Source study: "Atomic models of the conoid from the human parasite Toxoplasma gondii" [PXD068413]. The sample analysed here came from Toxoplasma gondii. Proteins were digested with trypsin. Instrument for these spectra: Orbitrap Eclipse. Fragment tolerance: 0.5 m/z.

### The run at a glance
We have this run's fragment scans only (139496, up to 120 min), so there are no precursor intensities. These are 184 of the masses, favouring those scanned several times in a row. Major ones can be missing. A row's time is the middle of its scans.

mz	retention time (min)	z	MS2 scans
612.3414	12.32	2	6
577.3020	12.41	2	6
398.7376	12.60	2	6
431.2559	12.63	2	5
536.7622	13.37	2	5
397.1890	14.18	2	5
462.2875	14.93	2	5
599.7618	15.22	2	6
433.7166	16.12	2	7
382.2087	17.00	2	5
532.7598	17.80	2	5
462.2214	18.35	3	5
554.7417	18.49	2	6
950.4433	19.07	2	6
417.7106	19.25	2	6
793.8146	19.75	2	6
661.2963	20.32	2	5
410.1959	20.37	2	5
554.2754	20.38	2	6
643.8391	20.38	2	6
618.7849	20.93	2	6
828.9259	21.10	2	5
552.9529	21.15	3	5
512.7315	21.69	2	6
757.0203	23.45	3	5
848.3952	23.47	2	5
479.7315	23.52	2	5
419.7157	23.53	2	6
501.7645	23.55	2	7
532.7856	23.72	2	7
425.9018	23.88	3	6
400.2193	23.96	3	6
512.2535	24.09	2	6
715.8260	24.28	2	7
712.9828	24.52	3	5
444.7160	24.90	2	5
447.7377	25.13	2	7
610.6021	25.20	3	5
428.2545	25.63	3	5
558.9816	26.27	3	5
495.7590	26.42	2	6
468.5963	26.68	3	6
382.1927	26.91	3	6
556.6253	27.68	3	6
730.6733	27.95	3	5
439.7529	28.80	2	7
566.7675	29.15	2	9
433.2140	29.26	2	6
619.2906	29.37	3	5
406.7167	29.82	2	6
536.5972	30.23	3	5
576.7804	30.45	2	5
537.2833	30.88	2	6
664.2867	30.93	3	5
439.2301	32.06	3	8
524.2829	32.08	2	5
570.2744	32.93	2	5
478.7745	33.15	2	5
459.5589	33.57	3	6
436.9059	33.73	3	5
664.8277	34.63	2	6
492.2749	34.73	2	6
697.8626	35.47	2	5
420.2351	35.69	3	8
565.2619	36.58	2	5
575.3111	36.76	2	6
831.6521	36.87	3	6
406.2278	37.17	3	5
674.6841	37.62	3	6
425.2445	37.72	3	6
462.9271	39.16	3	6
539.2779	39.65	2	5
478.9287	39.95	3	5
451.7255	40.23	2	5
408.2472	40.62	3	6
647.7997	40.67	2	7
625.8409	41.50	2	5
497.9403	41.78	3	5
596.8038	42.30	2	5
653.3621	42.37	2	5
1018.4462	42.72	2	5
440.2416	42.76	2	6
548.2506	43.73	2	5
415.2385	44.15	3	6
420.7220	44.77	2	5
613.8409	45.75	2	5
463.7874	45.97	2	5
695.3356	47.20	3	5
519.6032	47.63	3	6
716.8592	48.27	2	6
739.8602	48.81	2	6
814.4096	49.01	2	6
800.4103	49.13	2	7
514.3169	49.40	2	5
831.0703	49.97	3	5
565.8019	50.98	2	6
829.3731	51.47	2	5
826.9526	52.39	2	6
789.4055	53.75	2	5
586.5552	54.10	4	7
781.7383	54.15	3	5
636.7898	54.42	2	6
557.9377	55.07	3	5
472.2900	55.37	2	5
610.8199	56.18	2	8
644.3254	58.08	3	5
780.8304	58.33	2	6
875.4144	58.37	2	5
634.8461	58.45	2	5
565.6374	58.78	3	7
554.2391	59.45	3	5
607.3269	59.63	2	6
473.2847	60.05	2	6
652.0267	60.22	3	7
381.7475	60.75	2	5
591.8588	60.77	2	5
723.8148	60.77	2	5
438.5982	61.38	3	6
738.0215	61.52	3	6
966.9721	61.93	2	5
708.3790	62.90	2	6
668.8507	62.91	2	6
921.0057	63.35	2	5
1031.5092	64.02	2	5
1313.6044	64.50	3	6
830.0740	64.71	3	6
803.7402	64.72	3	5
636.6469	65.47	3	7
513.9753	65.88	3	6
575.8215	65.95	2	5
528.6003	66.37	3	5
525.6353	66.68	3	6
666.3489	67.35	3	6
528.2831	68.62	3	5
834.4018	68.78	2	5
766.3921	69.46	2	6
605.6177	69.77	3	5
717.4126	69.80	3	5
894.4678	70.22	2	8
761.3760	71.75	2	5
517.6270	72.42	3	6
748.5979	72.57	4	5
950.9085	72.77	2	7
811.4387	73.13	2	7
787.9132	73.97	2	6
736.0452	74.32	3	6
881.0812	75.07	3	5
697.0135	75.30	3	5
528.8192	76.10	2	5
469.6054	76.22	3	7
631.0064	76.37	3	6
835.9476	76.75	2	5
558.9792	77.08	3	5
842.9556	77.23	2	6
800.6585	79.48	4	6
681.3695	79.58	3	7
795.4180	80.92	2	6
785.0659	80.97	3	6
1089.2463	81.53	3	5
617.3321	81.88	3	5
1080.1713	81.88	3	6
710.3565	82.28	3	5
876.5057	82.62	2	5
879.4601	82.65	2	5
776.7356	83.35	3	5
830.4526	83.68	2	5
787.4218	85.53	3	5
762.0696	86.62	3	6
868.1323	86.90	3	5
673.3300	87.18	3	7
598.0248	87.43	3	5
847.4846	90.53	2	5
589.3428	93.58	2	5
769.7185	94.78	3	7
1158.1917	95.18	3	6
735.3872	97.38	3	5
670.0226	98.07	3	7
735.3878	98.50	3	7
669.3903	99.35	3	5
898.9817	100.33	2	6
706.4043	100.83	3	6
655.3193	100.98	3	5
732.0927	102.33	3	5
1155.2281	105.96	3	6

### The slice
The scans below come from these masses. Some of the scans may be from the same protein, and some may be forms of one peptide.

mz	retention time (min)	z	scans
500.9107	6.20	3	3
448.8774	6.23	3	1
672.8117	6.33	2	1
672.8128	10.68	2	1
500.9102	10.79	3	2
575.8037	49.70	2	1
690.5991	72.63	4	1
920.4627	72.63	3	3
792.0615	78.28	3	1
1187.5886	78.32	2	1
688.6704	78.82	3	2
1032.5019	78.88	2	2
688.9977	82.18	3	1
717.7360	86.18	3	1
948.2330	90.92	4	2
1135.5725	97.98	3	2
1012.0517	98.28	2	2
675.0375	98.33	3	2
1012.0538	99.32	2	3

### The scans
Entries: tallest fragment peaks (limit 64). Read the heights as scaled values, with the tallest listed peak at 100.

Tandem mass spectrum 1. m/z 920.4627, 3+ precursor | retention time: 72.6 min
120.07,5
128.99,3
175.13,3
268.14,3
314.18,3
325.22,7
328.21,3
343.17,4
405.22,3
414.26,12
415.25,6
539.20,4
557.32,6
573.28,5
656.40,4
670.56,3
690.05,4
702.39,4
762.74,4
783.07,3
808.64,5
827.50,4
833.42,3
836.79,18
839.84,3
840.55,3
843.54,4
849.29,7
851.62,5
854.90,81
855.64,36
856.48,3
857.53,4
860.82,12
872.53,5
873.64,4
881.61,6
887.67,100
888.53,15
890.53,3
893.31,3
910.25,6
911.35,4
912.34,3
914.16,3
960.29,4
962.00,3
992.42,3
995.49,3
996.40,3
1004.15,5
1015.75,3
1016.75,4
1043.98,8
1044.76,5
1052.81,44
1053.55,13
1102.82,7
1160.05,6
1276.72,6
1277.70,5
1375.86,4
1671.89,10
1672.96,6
Plausible peptides:
- LTQVDVPSTFPAQVEEEEDLKASAR, high
Protein: Uncharacterized protein (TGME49_246720, A0A125YIW9)
Matched peaks: 175.13 -> y1 | 1276.72 -> y11 | 1375.86 -> y12 | 1671.89 -> y15 | 836.79 -> y15^2 | 910.25 -> y16^2 | 1004.15 -> y18^2 | 1052.81 -> y19^2 | 343.17 -> b3 | 557.32 -> b5 | 656.40 -> b6 | 840.55 -> b8 | 872.53 -> y8-NH3 | 325.22 -> b3-H2O | 414.26 -> a4 | 120.07 -> imm F | 873.64 -> y8-NH3 M+1 | 1277.70 -> y11 M+1 | 1672.96 -> y15 M+1

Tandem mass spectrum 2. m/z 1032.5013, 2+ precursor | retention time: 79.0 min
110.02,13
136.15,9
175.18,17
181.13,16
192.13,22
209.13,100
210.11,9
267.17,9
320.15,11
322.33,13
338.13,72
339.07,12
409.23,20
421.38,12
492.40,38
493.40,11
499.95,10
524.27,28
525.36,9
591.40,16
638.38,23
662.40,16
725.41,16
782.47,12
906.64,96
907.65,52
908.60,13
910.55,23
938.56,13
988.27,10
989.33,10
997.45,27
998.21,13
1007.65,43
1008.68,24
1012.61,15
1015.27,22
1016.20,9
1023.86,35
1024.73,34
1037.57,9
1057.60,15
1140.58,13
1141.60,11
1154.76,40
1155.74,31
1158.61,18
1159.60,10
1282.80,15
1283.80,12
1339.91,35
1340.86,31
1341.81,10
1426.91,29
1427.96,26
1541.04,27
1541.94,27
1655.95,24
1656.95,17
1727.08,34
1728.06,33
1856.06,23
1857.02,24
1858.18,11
Plausible peptides:
- AHEADNSGQFTPFAVAVFR, very high
Protein: Uncharacterized protein (TGME49_246720, A0A125YIW9)
Matched peaks: 175.18 -> y1 | 322.33 -> y2 | 421.38 -> y3 | 492.40 -> y4 | 591.40 -> y5 | 662.40 -> y6 | 906.64 -> y8 | 1007.65 -> y9 | 1154.76 -> y10 | 1282.80 -> y11 | 1339.91 -> y12 | 1426.91 -> y13 | 1541.04 -> y14 | 1655.95 -> y15 | 1727.08 -> y16 | 1856.06 -> y17 | 997.45 -> y18^2 | 209.13 -> b2 | 338.13 -> b3 | 409.23 -> b4 | 524.27 -> b5 | 638.38 -> b6 | 725.41 -> b7 | 782.47 -> b8 | 910.55 -> b9 | 1057.60 -> b10 | 1158.61 -> b11 | 988.27 -> y18-H2O^2 | 320.15 -> b3-H2O | 1140.58 -> b11-H2O | 181.13 -> a2 | 1023.86 -> p-H2O^2 | 493.40 -> y4 M+1 | 525.36 -> b5 M+1 | 907.65 -> y8 M+1 | 1008.68 -> y9 M+1 | 1155.74 -> y10 M+1 | 1159.60 -> b11 M+1 | 1283.80 -> y11 M+1 | 1340.86 -> y12 M+1 | 1427.96 -> y13 M+1 | 1541.94 -> y14 M+1 | 1656.95 -> y15 M+1 | 1728.06 -> y16 M+1 | 1857.02 -> y17 M+1

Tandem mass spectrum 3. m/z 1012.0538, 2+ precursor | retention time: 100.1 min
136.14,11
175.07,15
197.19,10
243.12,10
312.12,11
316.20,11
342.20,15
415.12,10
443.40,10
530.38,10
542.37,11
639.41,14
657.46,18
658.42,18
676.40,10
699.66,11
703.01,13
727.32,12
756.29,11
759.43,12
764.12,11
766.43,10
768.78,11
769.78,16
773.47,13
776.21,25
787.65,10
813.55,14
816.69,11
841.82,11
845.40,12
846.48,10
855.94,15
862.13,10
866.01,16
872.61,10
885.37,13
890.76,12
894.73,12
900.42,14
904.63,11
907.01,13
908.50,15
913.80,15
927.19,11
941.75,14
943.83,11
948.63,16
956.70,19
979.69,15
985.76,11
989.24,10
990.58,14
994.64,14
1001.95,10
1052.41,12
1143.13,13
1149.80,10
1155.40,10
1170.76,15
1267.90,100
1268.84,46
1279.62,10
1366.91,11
Plausible peptides:
- ELVEADVPITPELDTLIR, high
Protein: Uncharacterized protein (TGME49_246720, A0A125YIW9)
Matched peaks: 175.07 -> y1 | 956.70 -> y8 | 1170.76 -> y10 | 1267.90 -> y11 | 1366.91 -> y12 | 243.12 -> b2 | 342.20 -> b3 | 542.37 -> b5 | 657.46 -> b6 | 756.29 -> b7 | 639.41 -> b6-H2O | 948.63 -> b9-H2O | 443.40 -> a4 | 1268.84 -> y11 M+1

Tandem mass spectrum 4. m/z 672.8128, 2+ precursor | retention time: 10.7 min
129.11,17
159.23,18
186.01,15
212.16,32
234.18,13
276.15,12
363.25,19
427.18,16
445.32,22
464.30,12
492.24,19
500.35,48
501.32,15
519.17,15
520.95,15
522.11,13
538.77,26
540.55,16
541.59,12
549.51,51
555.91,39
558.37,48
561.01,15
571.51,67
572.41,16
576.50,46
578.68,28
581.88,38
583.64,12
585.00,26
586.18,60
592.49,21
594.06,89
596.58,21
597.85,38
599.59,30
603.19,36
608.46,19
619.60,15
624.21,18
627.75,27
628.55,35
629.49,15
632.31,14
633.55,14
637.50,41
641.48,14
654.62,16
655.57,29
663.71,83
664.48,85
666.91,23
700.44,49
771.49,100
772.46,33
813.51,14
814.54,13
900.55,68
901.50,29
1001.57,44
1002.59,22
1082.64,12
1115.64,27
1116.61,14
Plausible peptides:
- ASANTEAEAHSTR, very high
Protein: Uncharacterized protein (TGME49_246720, A0A125YIW9)
Matched peaks: 276.15 -> y2 | 363.25 -> y3 | 500.35 -> y4 | 571.51 -> y5 | 700.44 -> y6 | 771.49 -> y7 | 900.55 -> y8 | 1001.57 -> y9 | 1115.64 -> y10 | 558.37 -> y10^2 | 594.06 -> y11^2 | 637.50 -> y12^2 | 159.23 -> b2 | 445.32 -> b5 | 212.16 -> b3-H2O | 663.71 -> p-H2O^2 | 501.32 -> y4 M+1 | 572.41 -> y5 M+1 | 772.46 -> y7 M+1 | 901.50 -> y8 M+1 | 1002.59 -> y9 M+1 | 1116.61 -> y10 M+1

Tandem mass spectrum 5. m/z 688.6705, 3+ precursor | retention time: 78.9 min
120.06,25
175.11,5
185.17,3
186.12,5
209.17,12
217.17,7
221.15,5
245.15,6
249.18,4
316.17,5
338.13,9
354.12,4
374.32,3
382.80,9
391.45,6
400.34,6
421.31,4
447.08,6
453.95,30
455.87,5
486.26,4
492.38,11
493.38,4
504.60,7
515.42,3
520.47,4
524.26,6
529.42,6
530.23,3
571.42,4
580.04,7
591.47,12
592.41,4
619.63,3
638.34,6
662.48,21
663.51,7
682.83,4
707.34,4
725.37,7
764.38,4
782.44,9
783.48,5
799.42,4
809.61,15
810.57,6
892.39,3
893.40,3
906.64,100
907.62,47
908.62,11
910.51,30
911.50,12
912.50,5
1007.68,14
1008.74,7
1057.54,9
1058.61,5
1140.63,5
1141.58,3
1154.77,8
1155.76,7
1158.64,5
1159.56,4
The same neutral mass as scan 2, at another charge and at about the same time. Recurring here: scan 2's b11, y3, y4, y5, y6, y8, y9 and y10.
Plausible peptides:
- AHEADNSGQFTPFAVAVFR, very high
Protein: Uncharacterized protein (TGME49_246720, A0A125YIW9)
Matched peaks: 421.31 -> y3 | 492.38 -> y4 | 591.47 -> y5 | 662.48 -> y6 | 809.61 -> y7 | 906.64 -> y8 | 453.95 -> y8^2 | 1007.68 -> y9 | 504.60 -> y9^2 | 1154.77 -> y10 | 209.17 -> b2 | 338.13 -> b3 | 524.26 -> b5 | 638.34 -> b6 | 725.37 -> b7 | 782.44 -> b8 | 910.51 -> b9 | 455.87 -> b9^2 | 1057.54 -> b10 | 529.42 -> b10^2 | 1158.64 -> b11 | 580.04 -> b11^2 | 707.34 -> b7-H2O | 764.38 -> b8-H2O | 382.80 -> b8-H2O^2 | 120.06 -> imm F | 493.38 -> y4 M+1 | 592.41 -> y5 M+1 | 663.51 -> y6 M+1 | 783.48 -> b8 M+1 | 810.57 -> y7 M+1 | 907.62 -> y8 M+1 | 911.50 -> b9 M+1 | 1008.74 -> y9 M+1 | 1058.61 -> b10 M+1 | 1155.76 -> y10 M+1 | 1159.56 -> b11 M+1

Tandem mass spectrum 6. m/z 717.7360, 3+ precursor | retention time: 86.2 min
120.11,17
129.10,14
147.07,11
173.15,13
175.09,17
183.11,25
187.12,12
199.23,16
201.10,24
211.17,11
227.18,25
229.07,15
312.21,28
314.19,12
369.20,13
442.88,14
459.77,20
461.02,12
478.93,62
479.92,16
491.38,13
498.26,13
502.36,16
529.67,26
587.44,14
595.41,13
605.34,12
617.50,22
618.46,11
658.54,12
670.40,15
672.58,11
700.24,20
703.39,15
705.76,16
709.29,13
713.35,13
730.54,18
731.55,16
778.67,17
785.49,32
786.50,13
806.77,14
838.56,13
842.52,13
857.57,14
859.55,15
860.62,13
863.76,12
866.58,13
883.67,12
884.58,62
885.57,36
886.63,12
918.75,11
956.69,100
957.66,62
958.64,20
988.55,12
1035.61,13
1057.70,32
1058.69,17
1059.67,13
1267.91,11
Relative to scan 3, this peptide measures about 128.09 Da heavier. The peaks in common include that scan's y1, y8 and y11. Moved by the same mass: that scan's b5 to 670.40 (b6 here), b6 to 785.49 (b7 here), b7 to 884.58 (b8 here).
Plausible peptides:
- KELVEADVPITPELDTLIR, very high
Protein: Uncharacterized protein (TGME49_246720, A0A125YIW9)
Matched peaks: 175.09 -> y1 | 502.36 -> y4 | 617.50 -> y5 | 730.54 -> y6 | 859.55 -> y7 | 956.69 -> y8 | 478.93 -> y8^2 | 1057.70 -> y9 | 529.67 -> y9^2 | 1267.91 -> y11 | 670.40 -> b6 | 785.49 -> b7 | 884.58 -> b8 | 442.88 -> b8^2 | 491.38 -> b9^2 | 842.52 -> y7-NH3 | 866.58 -> b8-H2O | 618.46 -> y5 M+1 | 786.50 -> b7 M+1 | 885.57 -> b8 M+1 | 957.66 -> y8 M+1 | 1058.69 -> y9 M+1

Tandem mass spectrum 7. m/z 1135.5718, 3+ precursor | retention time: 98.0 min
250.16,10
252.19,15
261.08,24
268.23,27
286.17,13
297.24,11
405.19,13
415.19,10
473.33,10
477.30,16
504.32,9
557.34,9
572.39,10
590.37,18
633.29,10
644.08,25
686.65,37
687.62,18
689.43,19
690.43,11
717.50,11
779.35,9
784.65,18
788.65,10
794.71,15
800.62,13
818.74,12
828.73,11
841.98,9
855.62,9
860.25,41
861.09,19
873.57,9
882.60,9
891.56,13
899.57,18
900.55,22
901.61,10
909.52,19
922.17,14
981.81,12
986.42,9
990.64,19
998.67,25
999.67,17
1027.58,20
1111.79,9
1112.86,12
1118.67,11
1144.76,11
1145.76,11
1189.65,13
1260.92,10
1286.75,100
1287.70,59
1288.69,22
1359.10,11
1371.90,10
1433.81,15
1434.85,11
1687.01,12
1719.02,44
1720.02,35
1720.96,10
Plausible peptides:
- DTPYIVVDKLTQVDVPSTFPAQVEEEEDLK, very high
Protein: Uncharacterized protein (TGME49_246720, A0A125YIW9)
Matched peaks: 504.32 -> y4 | 633.29 -> y5 | 891.56 -> y7 | 990.64 -> y8 | 1118.67 -> y9 | 1189.65 -> y10 | 1286.75 -> y11 | 644.08 -> y11^2 | 1433.81 -> y12 | 717.50 -> y12^2 | 1719.02 -> y15 | 860.25 -> y15^2 | 909.52 -> y16^2 | 1359.10 -> y24^2 | 477.30 -> b4 | 590.37 -> b5 | 689.43 -> b6 | 788.65 -> b7 | 1144.76 -> b10 | 794.71 -> b14^2 | 1687.01 -> b15 | 572.39 -> b5-H2O | 286.17 -> a3 | 873.57 -> y7-H2O or y23^3 | 690.43 -> b6 M+1 | 1287.70 -> y11 M+1 | 1434.85 -> y12 M+1 | 1720.02 -> y15 M+1

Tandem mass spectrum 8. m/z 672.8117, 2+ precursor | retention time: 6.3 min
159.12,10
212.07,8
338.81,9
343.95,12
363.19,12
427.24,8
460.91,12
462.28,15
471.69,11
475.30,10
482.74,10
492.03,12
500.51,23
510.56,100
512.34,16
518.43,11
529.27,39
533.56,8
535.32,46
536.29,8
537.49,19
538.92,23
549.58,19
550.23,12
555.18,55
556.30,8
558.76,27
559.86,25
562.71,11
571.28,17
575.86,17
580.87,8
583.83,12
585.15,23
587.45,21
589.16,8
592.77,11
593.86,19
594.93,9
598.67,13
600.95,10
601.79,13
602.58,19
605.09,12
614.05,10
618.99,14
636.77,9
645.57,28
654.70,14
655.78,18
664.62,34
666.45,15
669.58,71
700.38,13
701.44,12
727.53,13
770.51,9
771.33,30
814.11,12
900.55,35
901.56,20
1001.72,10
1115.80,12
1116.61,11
The same precursor as scan 4, but 4 min earlier. Recurring here: scan 4's y4, y5, y6, y7, y8, y9, y10 and y11^2.
Plausible peptides:
- ASANTEAEAHSTR, very high
Protein: Uncharacterized protein (TGME49_246720, A0A125YIW9)
Matched peaks: 363.19 -> y3 | 500.51 -> y4 | 571.28 -> y5 | 700.38 -> y6 | 771.33 -> y7 | 900.55 -> y8 | 1001.72 -> y9 | 1115.80 -> y10 | 593.86 -> y11^2 | 159.12 -> b2 | 645.57 -> b7 | 535.32 -> b11^2 | 212.07 -> b3-H2O | 427.24 -> b5-H2O | 901.56 -> y8 M+1 | 1116.61 -> y10 M+1

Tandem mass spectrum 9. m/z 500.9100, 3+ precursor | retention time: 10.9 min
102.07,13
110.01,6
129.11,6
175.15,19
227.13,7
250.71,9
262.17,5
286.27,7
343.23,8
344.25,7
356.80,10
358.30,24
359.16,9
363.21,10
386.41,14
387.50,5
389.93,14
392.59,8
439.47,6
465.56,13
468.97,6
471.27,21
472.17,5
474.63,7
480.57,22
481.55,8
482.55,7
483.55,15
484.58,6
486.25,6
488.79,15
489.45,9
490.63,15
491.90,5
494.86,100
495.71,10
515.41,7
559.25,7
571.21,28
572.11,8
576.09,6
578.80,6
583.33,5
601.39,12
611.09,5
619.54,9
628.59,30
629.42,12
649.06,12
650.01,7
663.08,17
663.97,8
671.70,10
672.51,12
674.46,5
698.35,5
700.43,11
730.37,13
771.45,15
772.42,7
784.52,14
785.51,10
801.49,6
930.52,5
Against scan 4, this peptide measures about 156.10 Da heavier. The peaks in common include that scan's y3, y5, y6 and y7. Moved by the same mass: scan 4's b5 to 601.39 (b6 here).
Plausible peptides:
- RASANTEAEAHSTR, very high
Protein: Uncharacterized protein (TGME49_246720, A0A125YIW9)
Matched peaks: 175.15 -> y1 | 363.21 -> y3 | 571.21 -> y5 | 286.27 -> y5^2 | 700.43 -> y6 | 771.45 -> y7 | 601.39 -> b6 | 730.37 -> b7 | 801.49 -> b8 | 930.52 -> b9 | 583.33 -> b6-H2O | 356.80 -> b7-H2O^2 | 129.11 -> a1 | 358.30 -> a4 | 250.71 -> b5^2 or y4^2 | 386.41 -> y7^2 or b4 | 494.86 -> p-H2O^3 | 110.01 -> imm H | 572.11 -> y5 M+1 | 772.42 -> y7 M+1

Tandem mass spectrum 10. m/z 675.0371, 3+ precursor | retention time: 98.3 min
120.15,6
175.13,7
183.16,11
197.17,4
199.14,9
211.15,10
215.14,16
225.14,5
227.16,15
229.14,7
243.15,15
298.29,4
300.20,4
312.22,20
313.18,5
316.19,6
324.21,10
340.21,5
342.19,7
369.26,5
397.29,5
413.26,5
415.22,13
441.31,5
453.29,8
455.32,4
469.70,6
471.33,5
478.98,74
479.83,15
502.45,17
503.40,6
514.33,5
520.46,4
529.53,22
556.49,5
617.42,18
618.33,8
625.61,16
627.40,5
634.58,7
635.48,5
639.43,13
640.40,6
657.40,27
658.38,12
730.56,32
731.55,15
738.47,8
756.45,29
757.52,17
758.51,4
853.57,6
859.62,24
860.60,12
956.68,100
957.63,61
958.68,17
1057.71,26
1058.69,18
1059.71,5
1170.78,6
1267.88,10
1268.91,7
Same neutral mass as scan 3, in a different charge state, but 2 min earlier. Shared peaks include that scan's b2, b3, b6, b7, y1, y8, y10 and y11.
Plausible peptides:
- ELVEADVPITPELDTLIR, very high
Protein: Uncharacterized protein (TGME49_246720, A0A125YIW9)
Matched peaks: 175.13 -> y1 | 502.45 -> y4 | 617.42 -> y5 | 730.56 -> y6 | 859.62 -> y7 | 956.68 -> y8 | 478.98 -> y8^2 | 1057.71 -> y9 | 529.53 -> y9^2 | 1170.78 -> y10 | 1267.88 -> y11 | 634.58 -> y11^2 | 243.15 -> b2 | 342.19 -> b3 | 471.33 -> b4 | 657.40 -> b6 | 756.45 -> b7 | 853.57 -> b8 | 520.46 -> y9-H2O^2 | 625.61 -> y11-H2O^2 | 225.14 -> b2-H2O | 324.21 -> b3-H2O | 453.29 -> b4-H2O | 639.43 -> b6-H2O | 738.47 -> b7-H2O | 215.14 -> a2 | 503.40 -> y4 M+1 | 618.33 -> y5 M+1 | 640.40 -> b6-H2O M+1 | 658.38 -> b6 M+1 | 731.55 -> y6 M+1 | 757.52 -> b7 M+1 | 860.60 -> y7 M+1 | 957.63 -> y8 M+1 | 1058.69 -> y9 M+1 | 1268.91 -> y11 M+1

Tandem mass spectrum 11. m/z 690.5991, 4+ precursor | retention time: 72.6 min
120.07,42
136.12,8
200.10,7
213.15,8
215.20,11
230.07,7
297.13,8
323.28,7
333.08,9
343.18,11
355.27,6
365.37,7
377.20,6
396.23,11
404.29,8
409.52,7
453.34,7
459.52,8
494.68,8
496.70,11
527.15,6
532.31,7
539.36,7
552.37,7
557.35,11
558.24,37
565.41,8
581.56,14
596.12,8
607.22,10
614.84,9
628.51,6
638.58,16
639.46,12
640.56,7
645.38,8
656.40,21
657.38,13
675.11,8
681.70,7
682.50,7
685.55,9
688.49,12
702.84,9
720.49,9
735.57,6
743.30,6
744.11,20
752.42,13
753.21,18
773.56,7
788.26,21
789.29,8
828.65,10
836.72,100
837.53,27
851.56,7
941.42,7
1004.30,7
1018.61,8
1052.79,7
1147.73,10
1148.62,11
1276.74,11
Same neutral mass as scan 1, in a different charge state and at about the same time. Recurring here: that scan's b3, b5, b6, y11, y15^2, y18^2 and y19^2.
Plausible peptides:
- LTQVDVPSTFPAQVEEEEDLKASAR, very high
Protein: Uncharacterized protein (TGME49_246720, A0A125YIW9)
Matched peaks: 333.08 -> y3 | 404.29 -> y4 | 532.31 -> y5 | 645.38 -> y6 | 323.28 -> y6^2 | 1018.61 -> y9 | 1147.73 -> y10 | 1276.74 -> y11 | 688.49 -> y12^2 | 459.52 -> y12^3 | 752.42 -> y13^2 | 788.26 -> y14^2 | 836.72 -> y15^2 | 558.24 -> y15^3 | 607.22 -> y16^3 | 1004.30 -> y18^2 | 1052.79 -> y19^2 | 773.56 -> y21^3 | 215.20 -> b2 | 343.18 -> b3 | 557.35 -> b5 | 656.40 -> b6 | 941.42 -> b9 | 539.36 -> b5-H2O | 120.07 -> imm F

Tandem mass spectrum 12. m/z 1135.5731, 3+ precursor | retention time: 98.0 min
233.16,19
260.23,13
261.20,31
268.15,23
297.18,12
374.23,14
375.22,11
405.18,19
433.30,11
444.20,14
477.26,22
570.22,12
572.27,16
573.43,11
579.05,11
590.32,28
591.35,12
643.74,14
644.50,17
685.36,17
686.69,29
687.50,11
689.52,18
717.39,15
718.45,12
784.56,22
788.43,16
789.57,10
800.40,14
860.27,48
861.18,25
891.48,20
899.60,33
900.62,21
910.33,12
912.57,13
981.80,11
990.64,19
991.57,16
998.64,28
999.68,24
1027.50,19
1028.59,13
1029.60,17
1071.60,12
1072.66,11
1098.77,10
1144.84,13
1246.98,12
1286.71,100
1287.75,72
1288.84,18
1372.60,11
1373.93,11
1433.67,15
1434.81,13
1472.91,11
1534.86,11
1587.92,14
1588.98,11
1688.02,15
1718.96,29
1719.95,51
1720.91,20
Same precursor as scan 7 and at about the same time. Recurring here: scan 7's b7, y7, y8, y11, y12, y12^2, y15 and y15^2.
Plausible peptides:
- DTPYIVVDKLTQVDVPSTFPAQVEEEEDLK, very high
Protein: Uncharacterized protein (TGME49_246720, A0A125YIW9)
Matched peaks: 260.23 -> y2 | 891.48 -> y7 | 990.64 -> y8 | 1286.71 -> y11 | 1433.67 -> y12 | 717.39 -> y12^2 | 1534.86 -> y13 | 1718.96 -> y15 | 860.27 -> y15^2 | 477.26 -> b4 | 590.32 -> b5 | 689.52 -> b6 | 788.43 -> b7 | 1373.93 -> b12 | 1472.91 -> b13 | 1587.92 -> b14 | 1071.60 -> y19-H2O^2 | 572.27 -> b5-H2O | 591.35 -> b5 M+1 | 789.57 -> b7 M+1 | 1287.75 -> y11 M+1 | 1434.81 -> y12 M+1 | 1588.98 -> b14 M+1

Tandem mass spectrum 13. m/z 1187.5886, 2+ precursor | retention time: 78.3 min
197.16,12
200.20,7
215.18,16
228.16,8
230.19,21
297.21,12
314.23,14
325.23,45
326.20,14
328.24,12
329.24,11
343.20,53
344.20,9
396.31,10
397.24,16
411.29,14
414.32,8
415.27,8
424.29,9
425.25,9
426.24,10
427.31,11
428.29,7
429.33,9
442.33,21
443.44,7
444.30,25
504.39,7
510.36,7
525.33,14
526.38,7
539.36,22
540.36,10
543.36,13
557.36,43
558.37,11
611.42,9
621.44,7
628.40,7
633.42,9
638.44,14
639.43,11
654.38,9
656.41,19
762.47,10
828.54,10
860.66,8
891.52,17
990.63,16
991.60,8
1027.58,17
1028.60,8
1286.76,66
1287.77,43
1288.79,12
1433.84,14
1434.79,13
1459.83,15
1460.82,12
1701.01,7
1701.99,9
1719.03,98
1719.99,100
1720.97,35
Compared with scan 1, this peptide measures about 385.20 Da lighter. Recurring here: scan 1's b3, b5 and b6. Shifted by that mass: that scan's y11 to 891.52 (y7 here), y12 to 990.63 (y8 here), y15 to 1286.76 (y11 here).
Plausible peptides:
- LTQVDVPSTFPAQVEEEEDLK, very high
Protein: Uncharacterized protein (TGME49_246720, A0A125YIW9)
Matched peaks: 504.39 -> y4 | 633.42 -> y5 | 762.47 -> y6 | 891.52 -> y7 | 990.63 -> y8 | 1286.76 -> y11 | 1433.84 -> y12 | 1719.03 -> y15 | 215.18 -> b2 | 343.20 -> b3 | 442.33 -> b4 | 557.36 -> b5 | 656.41 -> b6 | 1701.01 -> y15-H2O | 197.16 -> b2-H2O | 325.23 -> b3-H2O | 424.29 -> b4-H2O | 425.25 -> b4-NH3 | 539.36 -> b5-H2O | 638.44 -> b6-H2O | 414.32 -> a4 | 628.40 -> a6 | 443.44 -> b4 M+1 | 558.37 -> b5 M+1 | 991.60 -> y8 M+1 | 1287.77 -> y11 M+1 | 1434.79 -> y12 M+1 | 1719.99 -> y15 M+1

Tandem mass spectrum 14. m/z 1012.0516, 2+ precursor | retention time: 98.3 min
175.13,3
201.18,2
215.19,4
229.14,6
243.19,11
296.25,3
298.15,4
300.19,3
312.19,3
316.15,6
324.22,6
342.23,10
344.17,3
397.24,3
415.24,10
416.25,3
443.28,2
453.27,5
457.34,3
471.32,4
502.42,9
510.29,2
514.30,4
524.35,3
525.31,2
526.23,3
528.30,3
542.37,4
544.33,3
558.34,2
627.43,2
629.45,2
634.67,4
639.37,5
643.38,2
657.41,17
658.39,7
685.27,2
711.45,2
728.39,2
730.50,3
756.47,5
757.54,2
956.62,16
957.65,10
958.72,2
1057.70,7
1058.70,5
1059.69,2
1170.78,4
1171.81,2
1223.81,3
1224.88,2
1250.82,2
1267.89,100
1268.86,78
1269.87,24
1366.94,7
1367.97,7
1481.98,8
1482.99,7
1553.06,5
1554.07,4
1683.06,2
Same neutral mass as scan 10, at another charge and at about the same time. Recurring here: scan 10's y1, y4, y6, y8, y9, y10, y11 and y11^2.
Plausible peptides:
- ELVEADVPITPELDTLIR, very high
Protein: Uncharacterized protein (TGME49_246720, A0A125YIW9)
Matched peaks: 175.13 -> y1 | 502.42 -> y4 | 730.50 -> y6 | 956.62 -> y8 | 1057.70 -> y9 | 1170.78 -> y10 | 1267.89 -> y11 | 634.67 -> y11^2 | 1366.94 -> y12 | 1481.98 -> y13 | 1553.06 -> y14 | 243.19 -> b2 | 342.23 -> b3 | 471.32 -> b4 | 542.37 -> b5 | 657.41 -> b6 | 756.47 -> b7 | 1250.82 -> y11-NH3 | 324.22 -> b3-H2O | 453.27 -> b4-H2O | 524.35 -> b5-H2O | 639.37 -> b6-H2O | 215.19 -> a2 | 443.28 -> a4 | 514.30 -> a5 | 629.45 -> a6 | 728.39 -> a7 | 658.39 -> b6 M+1 | 757.54 -> b7 M+1 | 957.65 -> y8 M+1 | 1058.70 -> y9 M+1 | 1171.81 -> y10 M+1 | 1268.86 -> y11 M+1 | 1367.97 -> y12 M+1 | 1482.99 -> y13 M+1 | 1554.07 -> y14 M+1

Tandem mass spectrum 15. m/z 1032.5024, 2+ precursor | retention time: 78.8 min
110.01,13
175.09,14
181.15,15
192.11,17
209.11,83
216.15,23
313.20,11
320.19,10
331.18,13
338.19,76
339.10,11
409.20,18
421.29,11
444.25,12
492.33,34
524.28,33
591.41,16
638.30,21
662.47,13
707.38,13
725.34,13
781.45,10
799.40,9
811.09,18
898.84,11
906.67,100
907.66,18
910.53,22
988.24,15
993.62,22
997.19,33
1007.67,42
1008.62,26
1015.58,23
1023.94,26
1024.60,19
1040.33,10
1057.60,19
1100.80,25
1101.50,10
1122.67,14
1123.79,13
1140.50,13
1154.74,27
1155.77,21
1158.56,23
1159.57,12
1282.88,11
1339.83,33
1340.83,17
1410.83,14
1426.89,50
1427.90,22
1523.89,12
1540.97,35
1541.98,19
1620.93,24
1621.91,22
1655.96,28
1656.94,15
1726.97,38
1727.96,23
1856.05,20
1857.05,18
The same neutral mass as scan 5, at another charge and at about the same time. The peaks in common include that scan's b11, y3, y4, y5, y6, y8, y9 and y10.
Plausible peptides:
- AHEADNSGQFTPFAVAVFR, very high
Protein: Uncharacterized protein (TGME49_246720, A0A125YIW9)
Matched peaks: 175.09 -> y1 | 421.29 -> y3 | 492.33 -> y4 | 591.41 -> y5 | 662.47 -> y6 | 906.67 -> y8 | 1007.67 -> y9 | 1154.74 -> y10 | 1282.88 -> y11 | 1339.83 -> y12 | 1426.89 -> y13 | 1540.97 -> y14 | 1655.96 -> y15 | 1726.97 -> y16 | 1856.05 -> y17 | 997.19 -> y18^2 | 209.11 -> b2 | 338.19 -> b3 | 409.20 -> b4 | 524.28 -> b5 | 638.30 -> b6 | 725.34 -> b7 | 910.53 -> b9 | 1057.60 -> b10 | 1158.56 -> b11 | 1523.89 -> y14-NH3 | 988.24 -> y18-H2O^2 | 320.19 -> b3-H2O | 707.38 -> b7-H2O | 1140.50 -> b11-H2O | 181.15 -> a2 | 907.66 -> y8 M+1 | 1008.62 -> y9 M+1 | 1155.77 -> y10 M+1 | 1159.57 -> b11 M+1 | 1340.83 -> y12 M+1 | 1427.90 -> y13 M+1 | 1541.98 -> y14 M+1 | 1656.94 -> y15 M+1 | 1727.96 -> y16 M+1 | 1857.05 -> y17 M+1

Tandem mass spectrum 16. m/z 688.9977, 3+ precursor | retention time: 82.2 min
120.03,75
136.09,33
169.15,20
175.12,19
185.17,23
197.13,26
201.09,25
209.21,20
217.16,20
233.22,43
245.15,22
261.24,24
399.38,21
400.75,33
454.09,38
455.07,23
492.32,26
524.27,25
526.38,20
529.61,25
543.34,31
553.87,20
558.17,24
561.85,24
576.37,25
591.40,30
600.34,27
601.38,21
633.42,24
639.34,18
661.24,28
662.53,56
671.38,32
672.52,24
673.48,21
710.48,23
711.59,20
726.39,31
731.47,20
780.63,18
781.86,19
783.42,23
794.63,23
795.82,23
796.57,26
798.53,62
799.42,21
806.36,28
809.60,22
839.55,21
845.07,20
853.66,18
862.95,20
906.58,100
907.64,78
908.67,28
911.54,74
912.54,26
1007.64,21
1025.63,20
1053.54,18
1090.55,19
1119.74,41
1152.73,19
Compared with scan 15, this peptide measures about 0.98 Da heavier. Shared peaks include scan 15's b2, b5, y1, y4, y5, y6, y8 and y9.
Plausible peptides:
- AHEADN(+0.98)SGQFTPFAVAVFR, high
Protein: Uncharacterized protein (TGME49_246720, A0A125YIW9)
Matched peaks: 175.12 -> y1 | 492.32 -> y4 | 591.40 -> y5 | 662.53 -> y6 | 809.60 -> y7 | 906.58 -> y8 | 454.09 -> y8^2 | 1007.64 -> y9 | 209.21 -> b2 | 524.27 -> b5 | 639.34 -> b6 | 726.39 -> b7 | 783.42 -> b8 | 911.54 -> b9 | 529.61 -> b10^2 | 120.03 -> imm F | 912.54 -> b9 M+1

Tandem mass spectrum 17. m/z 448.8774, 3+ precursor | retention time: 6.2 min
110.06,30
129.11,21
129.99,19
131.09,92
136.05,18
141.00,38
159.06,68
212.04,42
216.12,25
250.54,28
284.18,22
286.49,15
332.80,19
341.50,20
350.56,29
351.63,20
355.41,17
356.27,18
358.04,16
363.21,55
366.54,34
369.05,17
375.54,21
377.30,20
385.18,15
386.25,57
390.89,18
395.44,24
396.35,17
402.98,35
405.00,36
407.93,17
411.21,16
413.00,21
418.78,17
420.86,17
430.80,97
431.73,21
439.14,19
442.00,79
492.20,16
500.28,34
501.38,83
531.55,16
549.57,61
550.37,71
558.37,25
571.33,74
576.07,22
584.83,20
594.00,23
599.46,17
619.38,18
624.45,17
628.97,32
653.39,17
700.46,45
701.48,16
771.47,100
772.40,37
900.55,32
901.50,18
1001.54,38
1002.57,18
Same neutral mass as scan 4, at another charge, but 4 min earlier. The peaks in common include that scan's y4, y5, y6, y7, y8, y9, y10^2 and y11^2.
Plausible peptides:
- ASANTEAEAHSTR, very high
Protein: Uncharacterized protein (TGME49_246720, A0A125YIW9)
Matched peaks: 363.21 -> y3 | 500.28 -> y4 | 571.33 -> y5 | 700.46 -> y6 | 771.47 -> y7 | 386.25 -> y7^2 | 900.55 -> y8 | 1001.54 -> y9 | 501.38 -> y9^2 | 558.37 -> y10^2 | 594.00 -> y11^2 | 159.06 -> b2 | 584.83 -> y11-H2O^2 | 131.09 -> a2 | 110.06 -> imm H | 701.48 -> y6 M+1 | 772.40 -> y7 M+1 | 901.50 -> y8 M+1 | 1002.57 -> y9 M+1

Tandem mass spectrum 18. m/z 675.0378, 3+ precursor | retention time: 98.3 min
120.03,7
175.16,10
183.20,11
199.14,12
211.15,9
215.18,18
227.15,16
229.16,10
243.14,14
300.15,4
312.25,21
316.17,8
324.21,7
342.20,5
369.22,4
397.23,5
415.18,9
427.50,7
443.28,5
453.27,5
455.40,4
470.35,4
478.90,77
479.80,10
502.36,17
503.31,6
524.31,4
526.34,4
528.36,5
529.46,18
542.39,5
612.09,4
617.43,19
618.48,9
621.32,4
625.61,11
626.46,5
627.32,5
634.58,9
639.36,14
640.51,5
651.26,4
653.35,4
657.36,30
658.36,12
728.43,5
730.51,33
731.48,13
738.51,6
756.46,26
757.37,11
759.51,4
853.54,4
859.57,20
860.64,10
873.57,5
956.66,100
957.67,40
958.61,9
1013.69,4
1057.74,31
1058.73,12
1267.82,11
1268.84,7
The same neutral mass as scan 3, in a different charge state, but 2 min earlier. Shared peaks include scan 3's b2, b3, b5, b6, b7, y1, y8 and y11.
Plausible peptides:
- ELVEADVPITPELDTLIR, very high
Protein: Uncharacterized protein (TGME49_246720, A0A125YIW9)
Matched peaks: 175.16 -> y1 | 502.36 -> y4 | 617.43 -> y5 | 730.51 -> y6 | 859.57 -> y7 | 956.66 -> y8 | 478.90 -> y8^2 | 1057.74 -> y9 | 529.46 -> y9^2 | 1267.82 -> y11 | 634.58 -> y11^2 | 243.14 -> b2 | 342.20 -> b3 | 542.39 -> b5 | 657.36 -> b6 | 756.46 -> b7 | 853.54 -> b8 | 625.61 -> y11-H2O^2 | 324.21 -> b3-H2O | 453.27 -> b4-H2O | 524.31 -> b5-H2O | 639.36 -> b6-H2O | 738.51 -> b7-H2O | 215.18 -> a2 | 443.28 -> a4 | 728.43 -> a7 | 503.31 -> y4 M+1 | 618.48 -> y5 M+1 | 640.51 -> b6-H2O M+1 | 658.36 -> b6 M+1 | 731.48 -> y6 M+1 | 757.37 -> b7 M+1 | 860.64 -> y7 M+1 | 957.67 -> y8 M+1 | 1058.73 -> y9 M+1 | 1268.84 -> y11 M+1

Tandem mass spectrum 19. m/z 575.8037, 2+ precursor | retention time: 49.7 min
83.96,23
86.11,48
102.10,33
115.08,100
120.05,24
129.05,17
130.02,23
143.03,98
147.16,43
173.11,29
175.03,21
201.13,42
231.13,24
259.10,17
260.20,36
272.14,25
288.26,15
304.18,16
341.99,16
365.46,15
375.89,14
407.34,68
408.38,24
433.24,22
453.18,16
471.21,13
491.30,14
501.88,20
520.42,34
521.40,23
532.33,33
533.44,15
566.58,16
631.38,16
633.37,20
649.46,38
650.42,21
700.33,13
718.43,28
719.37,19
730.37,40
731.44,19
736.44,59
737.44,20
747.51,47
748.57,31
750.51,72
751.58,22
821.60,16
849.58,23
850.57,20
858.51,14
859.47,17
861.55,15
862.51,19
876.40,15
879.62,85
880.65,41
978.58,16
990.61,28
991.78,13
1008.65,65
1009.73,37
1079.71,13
Plausible peptides:
- AAEETEIFLK, very high
Protein: Uncharacterized protein (TGME49_246720, A0A125YIW9)
Matched peaks: 147.16 -> y1 | 260.20 -> y2 | 407.34 -> y3 | 520.42 -> y4 | 649.46 -> y5 | 750.51 -> y6 | 375.89 -> y6^2 | 879.62 -> y7 | 1008.65 -> y8 | 1079.71 -> y9 | 143.03 -> b2 | 272.14 -> b3 | 631.38 -> b6 | 861.55 -> y7-H2O | 862.51 -> y7-NH3 | 990.61 -> y8-H2O | 115.08 -> a2 | 86.11 -> imm L/I | 120.05 -> imm F | 408.38 -> y3 M+1 | 751.58 -> y6 M+1 | 880.65 -> y7 M+1 | 991.78 -> y8-H2O M+1 | 1009.73 -> y8 M+1

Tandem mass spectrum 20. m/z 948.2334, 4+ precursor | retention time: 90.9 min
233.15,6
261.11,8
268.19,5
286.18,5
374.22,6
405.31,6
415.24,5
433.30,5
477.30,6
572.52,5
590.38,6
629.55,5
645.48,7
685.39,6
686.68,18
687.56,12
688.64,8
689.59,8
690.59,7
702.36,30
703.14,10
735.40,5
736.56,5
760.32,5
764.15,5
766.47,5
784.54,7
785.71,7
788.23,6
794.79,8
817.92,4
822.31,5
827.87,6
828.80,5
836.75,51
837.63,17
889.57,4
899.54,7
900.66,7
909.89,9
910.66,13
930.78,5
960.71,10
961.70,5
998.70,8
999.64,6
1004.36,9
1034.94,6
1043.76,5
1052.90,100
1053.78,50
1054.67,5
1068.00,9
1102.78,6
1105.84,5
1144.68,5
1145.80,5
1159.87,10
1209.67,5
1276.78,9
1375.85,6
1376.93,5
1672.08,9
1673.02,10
Against scan 12, this peptide measures about 385.21 Da heavier. The peaks in common include that scan's b4, b5 and b6. Shifted by that mass, divided by the ion's charge: scan 12's y2 to 645.48 (y6 here), y7 to 1276.78 (y11 here), y8 to 1375.85 (y12 here), y11 to 1672.08 (y15 here), y15^2 to 1052.90 (y19^2 here).
Plausible peptides:
- DTPYIVVDKLTQVDVPSTFPAQVEEEEDLKASAR, very high
Protein: Uncharacterized protein (TGME49_246720, A0A125YIW9)
Matched peaks: 645.48 -> y6 | 889.57 -> y8 | 1276.78 -> y11 | 1375.85 -> y12 | 788.23 -> y14^2 | 1672.08 -> y15 | 836.75 -> y15^2 | 960.71 -> y17^2 | 1004.36 -> y18^2 | 1052.90 -> y19^2 | 702.36 -> y19^3 | 735.40 -> y20^3 | 1159.87 -> y21^2 | 1034.94 -> y28^3 | 1068.00 -> y29^3 | 477.30 -> b4 | 590.38 -> b5 | 689.59 -> b6 | 794.79 -> b14^2 | 1043.76 -> y19-H2O^2 | 572.52 -> b5-H2O | 286.18 -> a3 | 1376.93 -> y12 M+1 | 1673.02 -> y15 M+1

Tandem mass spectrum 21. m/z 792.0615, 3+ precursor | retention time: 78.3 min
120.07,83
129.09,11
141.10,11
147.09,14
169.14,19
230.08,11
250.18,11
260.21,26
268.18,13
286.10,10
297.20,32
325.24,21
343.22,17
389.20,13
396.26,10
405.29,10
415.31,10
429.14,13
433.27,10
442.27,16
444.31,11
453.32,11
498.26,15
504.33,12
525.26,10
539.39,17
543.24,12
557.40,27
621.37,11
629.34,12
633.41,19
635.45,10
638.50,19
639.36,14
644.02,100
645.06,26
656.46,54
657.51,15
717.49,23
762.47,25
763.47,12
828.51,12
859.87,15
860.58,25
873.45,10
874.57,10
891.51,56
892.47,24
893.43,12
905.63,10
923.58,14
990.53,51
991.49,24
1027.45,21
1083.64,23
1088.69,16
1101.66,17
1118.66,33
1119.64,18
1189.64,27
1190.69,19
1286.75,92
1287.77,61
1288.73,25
The same neutral mass as scan 13, in a different charge state and at about the same time. Recurring here: that scan's b5, b6, y4, y5, y6, y7, y8 and y11.
Plausible peptides:
- LTQVDVPSTFPAQVEEEEDLK, very high
Protein: Uncharacterized protein (TGME49_246720, A0A125YIW9)
Matched peaks: 147.09 -> y1 | 260.21 -> y2 | 504.33 -> y4 | 633.41 -> y5 | 762.47 -> y6 | 891.51 -> y7 | 990.53 -> y8 | 1118.66 -> y9 | 1189.64 -> y10 | 1286.75 -> y11 | 644.02 -> y11^2 | 717.49 -> y12^2 | 859.87 -> y15^2 | 343.22 -> b3 | 442.27 -> b4 | 557.40 -> b5 | 656.46 -> b6 | 1088.69 -> b10 | 873.45 -> y7-H2O | 325.24 -> b3-H2O | 539.39 -> b5-H2O | 638.50 -> b6-H2O | 923.58 -> b9-H2O | 120.07 -> imm F | 657.51 -> b6 M+1 | 763.47 -> y6 M+1 | 892.47 -> y7 M+1 | 991.49 -> y8 M+1 | 1119.64 -> y9 M+1 | 1190.69 -> y10 M+1 | 1287.77 -> y11 M+1

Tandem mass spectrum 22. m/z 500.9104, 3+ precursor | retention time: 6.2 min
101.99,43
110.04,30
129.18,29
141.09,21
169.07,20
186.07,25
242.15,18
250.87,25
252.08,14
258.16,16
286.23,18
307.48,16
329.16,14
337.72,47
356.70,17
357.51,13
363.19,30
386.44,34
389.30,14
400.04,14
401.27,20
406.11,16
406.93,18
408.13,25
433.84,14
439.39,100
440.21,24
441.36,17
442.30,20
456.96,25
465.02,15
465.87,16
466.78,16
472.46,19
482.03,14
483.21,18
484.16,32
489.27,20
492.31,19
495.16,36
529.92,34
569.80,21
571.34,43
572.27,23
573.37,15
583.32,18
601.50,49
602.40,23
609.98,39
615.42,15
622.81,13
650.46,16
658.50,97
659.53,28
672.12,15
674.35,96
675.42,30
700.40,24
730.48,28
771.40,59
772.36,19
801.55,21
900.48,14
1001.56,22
The same precursor as scan 9, but 5 min earlier. Recurring here: scan 9's b6, b7, b8, y3, y5, y5^2, y6 and y7.
Plausible peptides:
- RASANTEAEAHSTR, very high
Protein: Uncharacterized protein (TGME49_246720, A0A125YIW9)
Matched peaks: 363.19 -> y3 | 571.34 -> y5 | 286.23 -> y5^2 | 700.40 -> y6 | 771.40 -> y7 | 386.44 -> y7^2 | 900.48 -> y8 | 601.50 -> b6 | 730.48 -> b7 | 801.55 -> b8 | 401.27 -> b8^2 | 465.87 -> b9^2 | 569.80 -> b11^2 | 583.32 -> b6-H2O | 456.96 -> b9-H2O^2 | 129.18 -> a1 | 250.87 -> b5^2 or y4^2 | 258.16 -> y2-H2O or y7^3 | 483.21 -> b5-NH3 or y4-NH3 | 492.31 -> b10-H2O^2 or y9-H2O^2 | 1001.56 -> y9 or b10 | 495.16 -> p-H2O^3 | 110.04 -> imm H | 602.40 -> b6 M+1 | 772.36 -> y7 M+1

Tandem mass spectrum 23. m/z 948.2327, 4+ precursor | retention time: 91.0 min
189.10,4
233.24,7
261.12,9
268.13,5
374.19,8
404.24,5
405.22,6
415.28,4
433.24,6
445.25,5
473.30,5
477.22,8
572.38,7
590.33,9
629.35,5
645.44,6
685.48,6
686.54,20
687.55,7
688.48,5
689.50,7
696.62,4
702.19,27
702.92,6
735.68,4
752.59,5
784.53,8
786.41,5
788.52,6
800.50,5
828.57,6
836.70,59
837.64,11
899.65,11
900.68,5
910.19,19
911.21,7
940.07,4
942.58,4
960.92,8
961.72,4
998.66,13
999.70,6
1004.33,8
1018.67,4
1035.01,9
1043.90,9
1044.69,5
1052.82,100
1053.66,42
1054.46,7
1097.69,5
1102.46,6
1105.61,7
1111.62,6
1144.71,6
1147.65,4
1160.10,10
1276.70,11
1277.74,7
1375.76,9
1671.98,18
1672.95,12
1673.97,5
Same precursor as scan 20 and at about the same time. Recurring here: that scan's y11, y12, y15, y15^2, y18^2, y19^2, y19^3 and y28^3.
Plausible peptides:
- DTPYIVVDKLTQVDVPSTFPAQVEEEEDLKASAR, very high
Protein: Uncharacterized protein (TGME49_246720, A0A125YIW9)
Matched peaks: 404.24 -> y4 | 645.44 -> y6 | 445.25 -> y8^2 | 1018.67 -> y9 | 1147.65 -> y10 | 1276.70 -> y11 | 1375.76 -> y12 | 752.59 -> y13^2 | 1671.98 -> y15 | 836.70 -> y15^2 | 910.19 -> y16^2 | 1004.33 -> y18^2 | 1052.82 -> y19^2 | 702.19 -> y19^3 | 1035.01 -> y28^3 | 477.22 -> b4 | 590.33 -> b5 | 689.50 -> b6 | 788.52 -> b7 | 1144.71 -> b10 | 572.38 -> b5-H2O | 189.10 -> a2 | 1043.90 -> y19-H2O^2 or y19-NH3^2 | 1277.74 -> y11 M+1 | 1672.95 -> y15 M+1

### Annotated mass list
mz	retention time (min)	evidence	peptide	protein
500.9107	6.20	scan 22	RASANTEAEAHSTR	Uncharacterized protein (A0A125YIW9)
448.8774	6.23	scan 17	ASANTEAEAHSTR	Uncharacterized protein (A0A125YIW9)
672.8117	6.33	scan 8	ASANTEAEAHSTR	Uncharacterized protein (A0A125YIW9)
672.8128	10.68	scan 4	ASANTEAEAHSTR	Uncharacterized protein (A0A125YIW9)
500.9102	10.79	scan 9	RASANTEAEAHSTR	Uncharacterized protein (A0A125YIW9)
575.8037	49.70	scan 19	AAEETEIFLK	Uncharacterized protein (A0A125YIW9)
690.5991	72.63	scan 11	LTQVDVPSTFPAQVEEEEDLKASAR	Uncharacterized protein (A0A125YIW9)
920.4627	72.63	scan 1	LTQVDVPSTFPAQVEEEEDLKASAR	Uncharacterized protein (A0A125YIW9)
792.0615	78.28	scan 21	LTQVDVPSTFPAQVEEEEDLK	Uncharacterized protein (A0A125YIW9)
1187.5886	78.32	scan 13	LTQVDVPSTFPAQVEEEEDLK	Uncharacterized protein (A0A125YIW9)
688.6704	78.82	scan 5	AHEADNSGQFTPFAVAVFR	Uncharacterized protein (A0A125YIW9)
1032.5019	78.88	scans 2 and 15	AHEADNSGQFTPFAVAVFR	Uncharacterized protein (A0A125YIW9)
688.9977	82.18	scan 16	AHEADN(+0.98)SGQFTPFAVAVFR	Uncharacterized protein (A0A125YIW9)
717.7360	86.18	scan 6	KELVEADVPITPELDTLIR	Uncharacterized protein (A0A125YIW9)
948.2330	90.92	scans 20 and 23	DTPYIVVDKLTQVDVPSTFPAQVEEEEDLKASAR	Uncharacterized protein (A0A125YIW9)
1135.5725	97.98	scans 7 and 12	DTPYIVVDKLTQVDVPSTFPAQVEEEEDLK	Uncharacterized protein (A0A125YIW9)
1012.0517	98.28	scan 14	ELVEADVPITPELDTLIR	Uncharacterized protein (A0A125YIW9)
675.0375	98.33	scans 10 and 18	ELVEADVPITPELDTLIR	Uncharacterized protein (A0A125YIW9)
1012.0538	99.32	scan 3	ELVEADVPITPELDTLIR	Uncharacterized protein (A0A125YIW9)

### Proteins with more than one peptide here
- Scans 1, 2, 3, 4, 5, 6, 7, 8, 9, 10, 11, 12, 13, 14, 15, 16, 17, 18, 19, 20, 21, 22 and 23: 10 peptides of Uncharacterized protein (TGME49_246720, A0A125YIW9). These scans cover residues 336-383 and 387-434 of its 502 residues.